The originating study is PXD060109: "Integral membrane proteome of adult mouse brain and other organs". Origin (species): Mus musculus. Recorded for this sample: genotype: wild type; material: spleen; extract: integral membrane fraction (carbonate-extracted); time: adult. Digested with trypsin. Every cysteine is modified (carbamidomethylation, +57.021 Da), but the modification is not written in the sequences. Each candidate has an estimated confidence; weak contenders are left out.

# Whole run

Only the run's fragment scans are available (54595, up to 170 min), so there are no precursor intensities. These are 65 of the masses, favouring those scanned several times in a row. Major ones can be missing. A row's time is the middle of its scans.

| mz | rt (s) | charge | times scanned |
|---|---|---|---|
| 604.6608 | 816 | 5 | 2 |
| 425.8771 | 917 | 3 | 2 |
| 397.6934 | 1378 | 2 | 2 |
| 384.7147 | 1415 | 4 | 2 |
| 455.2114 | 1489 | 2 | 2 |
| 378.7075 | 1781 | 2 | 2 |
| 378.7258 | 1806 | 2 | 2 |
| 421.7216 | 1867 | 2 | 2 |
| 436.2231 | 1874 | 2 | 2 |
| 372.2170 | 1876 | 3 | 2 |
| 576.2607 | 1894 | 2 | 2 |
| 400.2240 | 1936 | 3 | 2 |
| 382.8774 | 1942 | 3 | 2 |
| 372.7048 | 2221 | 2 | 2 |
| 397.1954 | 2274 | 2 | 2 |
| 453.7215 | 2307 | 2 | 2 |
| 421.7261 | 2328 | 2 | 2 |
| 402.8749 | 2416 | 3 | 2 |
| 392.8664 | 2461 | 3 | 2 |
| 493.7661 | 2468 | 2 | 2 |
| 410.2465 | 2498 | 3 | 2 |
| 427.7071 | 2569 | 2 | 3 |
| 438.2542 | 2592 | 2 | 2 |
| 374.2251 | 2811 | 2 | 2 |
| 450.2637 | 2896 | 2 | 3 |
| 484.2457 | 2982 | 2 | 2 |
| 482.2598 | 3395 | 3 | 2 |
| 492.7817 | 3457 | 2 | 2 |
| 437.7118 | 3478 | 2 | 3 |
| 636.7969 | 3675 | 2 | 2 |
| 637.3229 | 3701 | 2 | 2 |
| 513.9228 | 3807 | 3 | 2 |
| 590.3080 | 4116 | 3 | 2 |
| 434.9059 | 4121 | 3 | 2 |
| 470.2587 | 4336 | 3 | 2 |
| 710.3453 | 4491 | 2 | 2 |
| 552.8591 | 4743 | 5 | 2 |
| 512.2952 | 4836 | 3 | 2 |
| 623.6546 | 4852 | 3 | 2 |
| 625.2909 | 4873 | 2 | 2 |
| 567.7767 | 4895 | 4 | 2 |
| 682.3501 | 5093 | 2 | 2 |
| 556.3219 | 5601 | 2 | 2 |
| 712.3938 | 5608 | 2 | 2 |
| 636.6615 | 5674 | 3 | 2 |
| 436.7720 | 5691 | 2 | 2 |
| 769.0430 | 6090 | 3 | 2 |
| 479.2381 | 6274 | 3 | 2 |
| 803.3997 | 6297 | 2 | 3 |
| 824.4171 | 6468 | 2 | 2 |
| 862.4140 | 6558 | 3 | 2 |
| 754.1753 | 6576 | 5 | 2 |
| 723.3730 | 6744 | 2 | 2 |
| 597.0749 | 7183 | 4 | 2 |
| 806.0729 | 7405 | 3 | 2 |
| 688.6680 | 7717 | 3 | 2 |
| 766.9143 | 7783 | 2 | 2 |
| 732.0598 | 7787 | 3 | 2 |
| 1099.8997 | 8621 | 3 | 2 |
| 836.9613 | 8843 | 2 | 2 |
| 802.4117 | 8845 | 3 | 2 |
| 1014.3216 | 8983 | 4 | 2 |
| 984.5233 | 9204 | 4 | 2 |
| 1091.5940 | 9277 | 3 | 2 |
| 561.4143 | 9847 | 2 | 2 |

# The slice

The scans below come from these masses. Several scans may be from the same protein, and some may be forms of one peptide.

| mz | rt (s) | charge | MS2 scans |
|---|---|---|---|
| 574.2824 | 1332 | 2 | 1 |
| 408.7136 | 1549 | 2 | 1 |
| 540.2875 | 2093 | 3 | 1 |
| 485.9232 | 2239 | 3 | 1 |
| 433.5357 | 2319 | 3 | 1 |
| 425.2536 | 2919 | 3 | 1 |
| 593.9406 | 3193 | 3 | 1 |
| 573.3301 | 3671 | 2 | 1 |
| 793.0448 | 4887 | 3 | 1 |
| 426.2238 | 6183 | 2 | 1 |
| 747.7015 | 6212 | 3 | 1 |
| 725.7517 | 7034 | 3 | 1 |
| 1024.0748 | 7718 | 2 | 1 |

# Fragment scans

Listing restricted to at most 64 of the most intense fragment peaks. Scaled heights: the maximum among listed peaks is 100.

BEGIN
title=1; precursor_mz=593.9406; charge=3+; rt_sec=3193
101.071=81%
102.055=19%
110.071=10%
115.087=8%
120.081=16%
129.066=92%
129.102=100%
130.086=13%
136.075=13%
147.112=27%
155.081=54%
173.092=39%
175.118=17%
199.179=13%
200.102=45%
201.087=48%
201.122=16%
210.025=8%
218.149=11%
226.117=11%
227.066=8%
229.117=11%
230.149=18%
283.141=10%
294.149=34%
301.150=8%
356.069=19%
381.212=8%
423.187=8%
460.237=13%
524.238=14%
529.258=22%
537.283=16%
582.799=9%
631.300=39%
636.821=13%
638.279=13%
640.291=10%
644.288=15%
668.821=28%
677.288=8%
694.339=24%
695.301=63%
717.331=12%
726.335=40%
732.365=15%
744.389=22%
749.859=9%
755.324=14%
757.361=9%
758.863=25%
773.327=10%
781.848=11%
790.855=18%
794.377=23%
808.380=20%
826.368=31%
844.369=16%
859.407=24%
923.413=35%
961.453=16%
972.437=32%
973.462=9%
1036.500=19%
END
Marked peaks: 129.102 is y1-H2O; 129.066 is b2; 101.071 is a2; 695.301 is y6; 201.087 is internal AE; 200.102 is b3; 726.335 is y13^2; 173.092 is internal AE-CO; 631.300 is y11-H2O^2; 923.413 is y8; 294.149 is y2; 972.437 is b10; 826.368 is y15^2; 668.821 is y12^2; 147.112 is y1; 694.339 is y13-CH4SO^2; 794.377 is y15-CH4SO^2; 744.389 is y7-CH4SO; 808.380 is y7; 1036.500 is y9; 102.055 is E immonium; 230.149 is y2-CH4SO; 790.855 is y14^2; 201.122 is internal LD-CO; 524.238 is y4; 130.086 is y1-NH3; 460.237 is y4-CH4SO; 636.821 is y12-CH4SO^2; 638.279 is y5; 717.331 is y13-H2O^2; 781.848 is y14-H2O^2; 229.117 is internal LD; 582.799 is y10^2; 423.187 is y3; 301.150 is internal GDK; 677.288 is y6-H2O
ID: GAAEDGDKLDIGNTEM[Oxidation]K
ID confidence: 0.99

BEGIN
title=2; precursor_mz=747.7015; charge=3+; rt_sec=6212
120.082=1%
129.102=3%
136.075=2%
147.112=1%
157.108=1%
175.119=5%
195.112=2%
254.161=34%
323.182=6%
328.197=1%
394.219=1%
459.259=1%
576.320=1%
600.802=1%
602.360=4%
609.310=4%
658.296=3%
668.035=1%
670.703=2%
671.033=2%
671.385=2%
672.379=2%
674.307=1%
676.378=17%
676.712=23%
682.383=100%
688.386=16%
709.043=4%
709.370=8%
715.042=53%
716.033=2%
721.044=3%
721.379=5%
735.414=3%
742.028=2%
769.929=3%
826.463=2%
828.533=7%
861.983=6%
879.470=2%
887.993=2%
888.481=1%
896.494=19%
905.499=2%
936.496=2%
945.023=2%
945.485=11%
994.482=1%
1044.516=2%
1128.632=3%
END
Marked peaks: none
ID: unknown

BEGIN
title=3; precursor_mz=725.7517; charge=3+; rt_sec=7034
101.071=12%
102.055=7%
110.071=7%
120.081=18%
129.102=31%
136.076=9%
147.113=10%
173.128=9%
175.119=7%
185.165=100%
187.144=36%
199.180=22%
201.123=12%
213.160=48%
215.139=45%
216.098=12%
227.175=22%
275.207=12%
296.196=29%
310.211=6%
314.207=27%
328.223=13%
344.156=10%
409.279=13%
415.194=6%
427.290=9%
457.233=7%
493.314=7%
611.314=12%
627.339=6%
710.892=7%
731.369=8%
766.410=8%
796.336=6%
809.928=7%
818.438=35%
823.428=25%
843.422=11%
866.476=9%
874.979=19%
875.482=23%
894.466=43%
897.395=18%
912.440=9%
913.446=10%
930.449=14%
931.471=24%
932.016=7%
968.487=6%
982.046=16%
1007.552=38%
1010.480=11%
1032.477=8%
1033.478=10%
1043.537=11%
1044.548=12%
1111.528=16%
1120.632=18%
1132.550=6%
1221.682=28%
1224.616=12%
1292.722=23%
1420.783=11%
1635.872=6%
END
Marked peaks: 185.165 is a2; 213.160 is b2; 215.139 is internal TL; 894.466 is y8; 1007.552 is y9; 187.144 is internal TL-CO; 818.438 is y15^2; 129.102 is y1-H2O; 296.196 is b3-H2O; 1221.682 is y11; 314.207 is b3; 823.428 is y7; 1292.722 is y12; 875.482 is y16^2 iso1; 199.180 is internal LI-CO; 227.175 is internal LI; 874.979 is y16^2; 1120.632 is y10; 120.081 is F immonium; 982.046 is y18^2; 328.223 is internal TLI; 409.279 is b4-H2O; 216.098 is internal SQ; 275.207 is y2; 101.071 is Q immonium; 201.123 is internal VT; 1420.783 is y13; 344.156 is internal SQQ; 147.113 is y1; 173.128 is internal VT-CO; 427.290 is b4; 766.410 is y14-NH3^2; 710.892 is y13^2; 493.314 is y4; 102.055 is E immonium; 809.928 is y15-NH3^2; 1635.872 is y15; 310.211 is internal TLI-H2O; 415.194 is internal SQQA
ID: LVTLISQQATLLASNEAFKK
ID confidence: 0.99
Further peaks fit a co-eluting peptide: RLEDLSESIVNDFAYM[Oxidation]KK, 3+, precursor 725.36. Ions: 843.422 is b7; 930.449 is b8; 1032.477 is y8; 1043.537 is b9

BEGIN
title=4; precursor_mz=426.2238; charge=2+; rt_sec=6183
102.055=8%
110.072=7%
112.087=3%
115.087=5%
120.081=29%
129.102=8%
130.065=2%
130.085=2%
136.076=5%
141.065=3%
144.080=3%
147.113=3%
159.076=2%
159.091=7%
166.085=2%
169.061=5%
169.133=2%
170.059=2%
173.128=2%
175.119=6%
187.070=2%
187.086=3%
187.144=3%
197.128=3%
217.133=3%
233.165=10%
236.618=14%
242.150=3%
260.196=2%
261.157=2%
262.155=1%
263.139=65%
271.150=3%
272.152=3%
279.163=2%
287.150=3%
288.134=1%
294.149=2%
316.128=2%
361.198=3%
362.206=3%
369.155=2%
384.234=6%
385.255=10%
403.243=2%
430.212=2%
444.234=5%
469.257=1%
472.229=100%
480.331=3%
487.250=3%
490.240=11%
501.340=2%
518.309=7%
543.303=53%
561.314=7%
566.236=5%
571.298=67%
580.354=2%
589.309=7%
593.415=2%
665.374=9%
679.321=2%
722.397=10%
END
Marked peaks: none
ID: unassigned

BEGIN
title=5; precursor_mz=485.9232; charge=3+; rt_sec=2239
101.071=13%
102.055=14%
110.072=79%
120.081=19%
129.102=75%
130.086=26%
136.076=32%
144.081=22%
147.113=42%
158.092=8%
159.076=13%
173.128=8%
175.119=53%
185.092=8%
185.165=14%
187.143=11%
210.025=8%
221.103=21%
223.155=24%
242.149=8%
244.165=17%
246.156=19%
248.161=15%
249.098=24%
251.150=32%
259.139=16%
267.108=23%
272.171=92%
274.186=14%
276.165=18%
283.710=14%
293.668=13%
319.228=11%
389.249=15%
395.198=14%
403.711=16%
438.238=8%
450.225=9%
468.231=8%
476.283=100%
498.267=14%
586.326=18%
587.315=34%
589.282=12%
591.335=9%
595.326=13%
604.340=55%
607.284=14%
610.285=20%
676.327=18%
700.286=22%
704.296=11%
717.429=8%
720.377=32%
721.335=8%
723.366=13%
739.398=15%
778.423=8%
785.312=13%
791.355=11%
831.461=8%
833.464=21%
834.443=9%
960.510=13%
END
Marked peaks: 476.283 is y4; 110.072 is H immonium; 604.340 is y5; 175.119 is y1; 587.315 is y5-NH3; 249.098 is b2-H2O; 267.108 is b2; 586.326 is y5-H2O; 276.165 is y2; 259.139 is y2-NH3; 389.249 is y3; 607.284 is b5-H2O; 102.055 is a1; 101.071 is Q immonium; 293.668 is y5-H2O^2; 595.326 is y10^2; 960.510 is y8; 158.092 is y1-NH3; 831.461 is y7; 721.335 is b6-H2O; 717.429 is y6
ID: EHTKENLQSITR
ID confidence: 0.99

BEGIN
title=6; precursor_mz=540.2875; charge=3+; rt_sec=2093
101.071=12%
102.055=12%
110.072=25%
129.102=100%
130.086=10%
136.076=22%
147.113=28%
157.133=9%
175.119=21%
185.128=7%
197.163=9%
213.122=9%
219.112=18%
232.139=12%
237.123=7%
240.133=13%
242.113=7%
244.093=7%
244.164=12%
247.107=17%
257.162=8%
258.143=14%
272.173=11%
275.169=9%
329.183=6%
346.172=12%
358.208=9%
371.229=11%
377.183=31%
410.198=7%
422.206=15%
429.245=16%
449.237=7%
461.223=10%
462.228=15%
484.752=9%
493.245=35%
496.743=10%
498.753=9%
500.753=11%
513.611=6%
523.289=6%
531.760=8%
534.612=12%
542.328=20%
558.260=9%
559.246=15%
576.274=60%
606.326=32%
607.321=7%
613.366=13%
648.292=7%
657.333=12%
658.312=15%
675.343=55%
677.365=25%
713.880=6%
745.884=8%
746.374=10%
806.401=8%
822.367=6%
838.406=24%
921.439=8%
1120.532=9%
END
Marked peaks: 129.102 is y1-H2O; 493.245 is y4; 606.326 is y5; 147.113 is y1; 677.365 is y6; 542.328 is y5-CH4SO; 429.245 is y4-CH4SO; 422.206 is y3; 258.143 is y2-NH3; 613.366 is y6-CH4SO; 101.071 is Q immonium; 534.612 is parent-NH3^3; 102.055 is E immonium; 371.229 is b3; 130.086 is y1-NH3; 358.208 is y3-CH4SO; 498.753 is b9-NH3^2; 1120.532 is y10; 275.169 is y2; 257.162 is y2-H2O; 806.401 is y7; 745.884 is y13^2; 329.183 is internal EKA; 713.880 is y13-CH4SO^2
ID: KLEKAENEALAM[Oxidation]QK
ID confidence: 0.99

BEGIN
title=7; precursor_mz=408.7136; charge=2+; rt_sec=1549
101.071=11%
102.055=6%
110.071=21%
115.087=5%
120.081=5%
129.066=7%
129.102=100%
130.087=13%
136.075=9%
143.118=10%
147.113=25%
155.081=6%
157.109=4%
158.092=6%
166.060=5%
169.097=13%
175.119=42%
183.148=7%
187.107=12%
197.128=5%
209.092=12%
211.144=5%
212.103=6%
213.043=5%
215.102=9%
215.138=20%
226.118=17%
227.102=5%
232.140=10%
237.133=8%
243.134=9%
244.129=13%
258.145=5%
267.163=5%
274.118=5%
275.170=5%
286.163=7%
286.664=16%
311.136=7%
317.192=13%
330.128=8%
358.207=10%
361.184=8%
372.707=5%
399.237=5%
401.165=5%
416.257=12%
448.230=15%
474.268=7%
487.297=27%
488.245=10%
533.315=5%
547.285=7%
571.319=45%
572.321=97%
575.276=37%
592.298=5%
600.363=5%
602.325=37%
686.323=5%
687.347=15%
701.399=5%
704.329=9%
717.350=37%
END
Marked peaks: 175.119 is y1; 717.350 is y7; 602.325 is y6; 487.297 is y5; 317.192 is y3; 187.107 is a2; 416.257 is y4; 215.102 is b2; 330.128 is b3; 158.092 is y1-NH3; 399.237 is y4-NH3; 401.165 is b4; 157.109 is y1-H2O
ID: VDDAVAAR
ID confidence: 0.99

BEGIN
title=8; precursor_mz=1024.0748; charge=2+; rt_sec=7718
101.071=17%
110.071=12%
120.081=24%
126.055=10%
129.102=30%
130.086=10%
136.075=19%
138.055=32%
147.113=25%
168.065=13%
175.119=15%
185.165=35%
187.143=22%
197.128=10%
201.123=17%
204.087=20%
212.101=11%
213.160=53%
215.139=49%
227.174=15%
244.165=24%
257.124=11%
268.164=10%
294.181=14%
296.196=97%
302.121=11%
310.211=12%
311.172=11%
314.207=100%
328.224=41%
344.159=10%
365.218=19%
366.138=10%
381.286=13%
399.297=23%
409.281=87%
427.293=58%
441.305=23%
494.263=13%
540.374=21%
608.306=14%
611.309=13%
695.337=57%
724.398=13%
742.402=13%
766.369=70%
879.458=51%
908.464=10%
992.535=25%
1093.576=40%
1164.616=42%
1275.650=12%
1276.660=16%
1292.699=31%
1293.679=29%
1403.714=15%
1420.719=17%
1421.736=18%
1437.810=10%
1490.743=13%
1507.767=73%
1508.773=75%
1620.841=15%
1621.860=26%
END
Compared with scan 3, this peptide measures about 128.10 Da lighter. Recurring here: scan 3's b2, b3, b4 and y1. Shifted by that mass: that scan's y4 to 365.218 (y3 here), y7 to 695.337 (y6 here), y8 to 766.369 (y7 here), y9 to 879.458 (y8 here), y10 to 992.535 (y9 here).
Marked peaks: 314.207 is b3; 296.196 is b3-H2O; 409.281 is b4-H2O; 1508.773 is y14 iso1; 1507.767 is y14; 766.369 is y7; 427.293 is b4; 695.337 is y6; 213.160 is b2; 879.458 is y8; 215.139 is internal TL; 1164.616 is y11; 328.224 is internal TLI; 1093.576 is y10; 185.165 is a2; 1292.699 is y12; 129.102 is y1-H2O; 992.535 is y9; 147.113 is y1; 120.081 is F immonium; 399.297 is a4; 187.143 is internal TL-CO; 540.374 is b5; 365.218 is y3; 201.123 is internal VT; 101.071 is Q immonium; 1420.719 is y13; 1276.660 is y12-NH3 iso1; 1620.841 is y15; 227.174 is internal LI; 1403.714 is y13-NH3; 294.181 is y2; 608.306 is y5; 1490.743 is y14-NH3; 494.263 is y4; 310.211 is internal TLI-H2O; 1275.650 is y12-NH3; 257.124 is internal QQ; 130.086 is y1-NH3; 197.128 is internal TL-H2O
ID: LVTLISQQATLLASNEAFK
ID confidence: 0.99

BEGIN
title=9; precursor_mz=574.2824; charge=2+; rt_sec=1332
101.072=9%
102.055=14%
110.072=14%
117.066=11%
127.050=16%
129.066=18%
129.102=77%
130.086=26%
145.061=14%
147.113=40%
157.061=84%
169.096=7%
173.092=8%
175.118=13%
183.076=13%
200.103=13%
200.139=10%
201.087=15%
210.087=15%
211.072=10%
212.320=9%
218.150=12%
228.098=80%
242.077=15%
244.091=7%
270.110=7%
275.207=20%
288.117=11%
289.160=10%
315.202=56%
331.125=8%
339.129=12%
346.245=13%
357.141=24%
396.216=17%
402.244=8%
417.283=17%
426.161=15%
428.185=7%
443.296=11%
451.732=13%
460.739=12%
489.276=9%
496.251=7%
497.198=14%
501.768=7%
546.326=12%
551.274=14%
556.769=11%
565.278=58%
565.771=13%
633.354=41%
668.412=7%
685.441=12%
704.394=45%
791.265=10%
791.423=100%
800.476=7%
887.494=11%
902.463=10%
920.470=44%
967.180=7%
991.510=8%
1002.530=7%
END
Marked peaks: 791.423 is y8; 157.061 is b1; 228.098 is b2; 129.102 is y1-H2O; 565.278 is parent-H2O^2; 704.394 is y7; 920.470 is y9; 633.354 is y6; 147.113 is y1; 130.086 is y1-NH3; 357.141 is b3; 275.207 is y2; 129.066 is a1; 417.283 is y4; 396.216 is y8^2; 210.087 is b2-H2O; 426.161 is b4-H2O; 201.087 is internal AE; 102.055 is E immonium; 497.198 is b5-H2O; 451.732 is y9-H2O^2; 565.771 is parent-NH3^2; 346.245 is y3; 183.076 is internal AE-H2O; 200.103 is a2; 460.739 is y9^2; 339.129 is b3-H2O; 546.326 is y5; 288.117 is internal AES; 211.072 is b2-NH3; 902.463 is y9-H2O; 200.139 is internal AK; 101.072 is Q immonium; 173.092 is internal AE-CO; 991.510 is y10; 496.251 is y10^2; 270.110 is internal AES-H2O
ID: [Formyl]-QAESASEAAKK
ID confidence: 0.90

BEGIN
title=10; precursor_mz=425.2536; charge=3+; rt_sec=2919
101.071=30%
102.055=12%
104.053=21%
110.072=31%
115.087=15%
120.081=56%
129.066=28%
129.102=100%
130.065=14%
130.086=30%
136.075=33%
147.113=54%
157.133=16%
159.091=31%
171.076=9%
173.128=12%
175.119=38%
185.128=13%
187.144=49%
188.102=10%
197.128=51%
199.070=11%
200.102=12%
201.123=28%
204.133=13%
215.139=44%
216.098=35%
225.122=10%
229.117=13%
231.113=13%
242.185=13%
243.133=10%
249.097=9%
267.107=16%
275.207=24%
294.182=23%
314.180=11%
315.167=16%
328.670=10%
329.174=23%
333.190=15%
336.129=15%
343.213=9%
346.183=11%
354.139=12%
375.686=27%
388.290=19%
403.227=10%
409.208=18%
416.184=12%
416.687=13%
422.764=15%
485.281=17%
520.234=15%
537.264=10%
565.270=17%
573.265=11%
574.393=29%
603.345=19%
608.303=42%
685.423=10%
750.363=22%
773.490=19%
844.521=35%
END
Marked peaks: 129.102 is y1-H2O; 147.113 is y1; 216.098 is b2; 844.521 is y8; 101.071 is Q immonium; 130.086 is y1-NH3; 574.393 is y5; 275.207 is y2; 388.290 is y3; 773.490 is y7; 315.167 is internal QSV; 422.764 is y8^2; 199.070 is b2-NH3; 188.102 is a2; 685.423 is y6-NH3; 343.213 is y6-NH3^2
ID: TNTLAAQSVIKK
ID confidence: 0.99

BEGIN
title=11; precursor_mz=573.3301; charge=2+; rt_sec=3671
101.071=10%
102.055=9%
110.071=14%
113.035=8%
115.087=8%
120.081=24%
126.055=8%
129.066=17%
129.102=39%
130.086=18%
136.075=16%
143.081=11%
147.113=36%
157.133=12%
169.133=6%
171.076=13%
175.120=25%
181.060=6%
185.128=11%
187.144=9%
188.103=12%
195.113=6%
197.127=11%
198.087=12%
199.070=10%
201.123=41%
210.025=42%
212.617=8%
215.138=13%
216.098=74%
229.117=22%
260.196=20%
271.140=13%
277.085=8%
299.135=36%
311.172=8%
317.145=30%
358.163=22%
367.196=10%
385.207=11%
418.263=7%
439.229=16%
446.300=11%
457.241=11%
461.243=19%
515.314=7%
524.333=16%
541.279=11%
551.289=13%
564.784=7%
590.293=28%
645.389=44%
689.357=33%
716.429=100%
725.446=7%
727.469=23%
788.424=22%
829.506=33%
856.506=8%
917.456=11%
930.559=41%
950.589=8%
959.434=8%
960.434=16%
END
Compared with scan 10, this peptide measures about 128.09 Da lighter. The peaks in common include that scan's b2 and y1. Shifted by that mass: scan 10's y3 to 260.196 (y2 here), y5 to 446.300 (y4 here), y7 to 645.389 (y6 here), y8 to 716.429 (y7 here).
Marked peaks: 716.429 is y7; 216.098 is b2; 645.389 is y6; 930.559 is y9; 129.102 is y1-H2O; 299.135 is b3-H2O; 147.113 is y1; 829.506 is y8; 317.145 is b3; 260.196 is y2; 130.086 is y1-NH3; 271.140 is internal AAQ; 188.103 is a2; 198.087 is b2-H2O; 446.300 is y4; 101.071 is Q immonium; 199.070 is b2-NH3
ID: TNTLAAQSVIK
ID confidence: 0.99

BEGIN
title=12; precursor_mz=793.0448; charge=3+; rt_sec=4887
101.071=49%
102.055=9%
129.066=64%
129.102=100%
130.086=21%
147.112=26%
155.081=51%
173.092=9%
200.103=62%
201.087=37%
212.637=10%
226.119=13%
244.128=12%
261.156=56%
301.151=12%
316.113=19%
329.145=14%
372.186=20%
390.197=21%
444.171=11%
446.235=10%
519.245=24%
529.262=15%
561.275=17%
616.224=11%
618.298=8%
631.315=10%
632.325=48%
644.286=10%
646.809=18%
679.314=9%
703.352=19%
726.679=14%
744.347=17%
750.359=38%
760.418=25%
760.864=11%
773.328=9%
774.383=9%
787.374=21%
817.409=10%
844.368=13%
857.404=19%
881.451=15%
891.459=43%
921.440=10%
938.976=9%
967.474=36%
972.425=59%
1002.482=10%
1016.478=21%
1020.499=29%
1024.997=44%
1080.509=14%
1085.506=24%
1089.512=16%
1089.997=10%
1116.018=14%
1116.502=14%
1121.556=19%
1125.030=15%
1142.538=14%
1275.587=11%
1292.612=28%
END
Against scan 1, the neutral mass is about 597.31 Da heavier. Recurring here: that scan's b2, b3, b10 and y1. Moved by the same mass, divided by the ion's charge: that scan's y2 to 891.459 (y7 here), y3 to 1020.499 (y8 here), y4 to 1121.556 (y9 here), y6 to 1292.612 (y11 here), y10^2 to 881.451 (y15^2 here).
Marked peaks: 129.102 is y1-H2O; 129.066 is b2; 200.103 is b3; 972.425 is b10; 261.156 is y2; 101.071 is a2; 632.325 is y5; 1024.997 is y18^2; 891.459 is y7; 750.359 is y20^3; 201.087 is internal AE; 967.474 is y17^2; 1020.499 is y8; 1292.612 is y11; 147.112 is y1; 760.418 is y6; 1085.506 is b11; 519.245 is y4; 787.374 is parent-NH3^3; 390.197 is y3; 130.086 is y1-NH3; 1016.478 is y18-NH3^2; 372.186 is y3-H2O; 703.352 is y12^2; 857.404 is b9; 1121.556 is y9; 316.113 is internal AED; 646.809 is y11^2; 561.275 is y9^2; 1089.512 is y19^2; 1125.030 is y20^2; 881.451 is y15^2; 1080.509 is y19-H2O^2; 1142.538 is b12; 726.679 is y19^3; 1116.502 is y20-NH3^2; 329.145 is b4; 1116.018 is b21^2; 244.128 is y2-NH3; 301.151 is a4; 616.224 is b7; 760.864 is y13^2; 1275.587 is y11-NH3; 444.171 is b5; 1002.482 is y8-H2O; 817.409 is y14^2; 921.440 is b18-NH3^2; 446.235 is y7^2; 102.055 is E immonium; 173.092 is internal AE-CO; 679.314 is b14^2; 938.976 is y16^2; 618.298 is y10^2
ID: GAAEDGDKLDIGNTEMKLEENK
ID confidence: 0.99

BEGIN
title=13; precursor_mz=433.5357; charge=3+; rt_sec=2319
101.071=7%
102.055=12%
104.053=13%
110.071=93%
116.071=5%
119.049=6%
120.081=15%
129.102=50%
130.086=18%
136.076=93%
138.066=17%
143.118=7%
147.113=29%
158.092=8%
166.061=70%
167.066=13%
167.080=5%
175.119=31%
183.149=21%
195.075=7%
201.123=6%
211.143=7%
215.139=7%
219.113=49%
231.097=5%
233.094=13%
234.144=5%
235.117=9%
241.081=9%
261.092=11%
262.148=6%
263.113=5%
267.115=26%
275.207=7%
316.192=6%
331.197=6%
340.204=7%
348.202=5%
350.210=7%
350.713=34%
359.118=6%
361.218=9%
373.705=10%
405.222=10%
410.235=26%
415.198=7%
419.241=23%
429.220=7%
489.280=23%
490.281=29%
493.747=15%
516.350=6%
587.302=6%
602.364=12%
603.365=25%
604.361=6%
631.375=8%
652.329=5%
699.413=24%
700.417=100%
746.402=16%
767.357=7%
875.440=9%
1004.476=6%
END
Marked peaks: 136.076 is Y immonium; 129.102 is y1-H2O; 147.113 is y1; 267.115 is a2; 130.086 is y1-NH3; 746.402 is y6; 493.747 is y8-H2O^2; 104.053 is M immonium; 102.055 is E immonium; 373.705 is y6^2; 875.440 is y7; 631.375 is y5; 275.207 is y2; 101.071 is Q immonium; 429.220 is y7-H2O^2; 1004.476 is y8; 516.350 is y4; 359.118 is internal N[Deamidated]DQ; 316.192 is y5^2
ID: YMEEN[Deamidated]DQLKK
ID confidence: 0.98

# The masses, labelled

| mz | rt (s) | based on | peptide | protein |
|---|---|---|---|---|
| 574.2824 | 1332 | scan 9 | [Formyl]-QAESASEAAKK | Bcap31 |
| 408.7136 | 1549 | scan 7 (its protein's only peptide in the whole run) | VDDAVAAR | Tmem141 (rests on one peptide) |
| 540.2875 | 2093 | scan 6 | KLEKAENEALAM[Oxidation]QK | Bcap31 |
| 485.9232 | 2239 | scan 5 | EHTKENLQSITR | Rgs3 |
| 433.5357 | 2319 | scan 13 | YMEEN[Deamidated]DQLKK | Bcap31 |
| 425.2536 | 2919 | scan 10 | TNTLAAQSVIKK | Use1 |
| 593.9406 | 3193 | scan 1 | GAAEDGDKLDIGNTEM[Oxidation]K | Bcap31 |
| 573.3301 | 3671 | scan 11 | TNTLAAQSVIK | Use1 |
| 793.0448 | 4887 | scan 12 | GAAEDGDKLDIGNTEMKLEENK | Bcap31 |
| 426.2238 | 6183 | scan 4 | unassigned | - |
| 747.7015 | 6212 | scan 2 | unassigned | - |
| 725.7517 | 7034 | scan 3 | LVTLISQQATLLASNEAFKK | Bcap31 |
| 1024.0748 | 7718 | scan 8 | LVTLISQQATLLASNEAFK | Bcap31 |

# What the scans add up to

- Scans 1, 3, 6, 8, 9, 12 and 13: 7 peptides of B-cell receptor-associated protein 31 (Bcap31, Q61335). These scans cover residues 119-181 and 200-213 of its 245 residues.
- Scans 10 and 11: 2 peptides of Vesicle transport protein USE1 (Use1, Q9CQ56). These scans cover residues 196-207 of its 270 residues.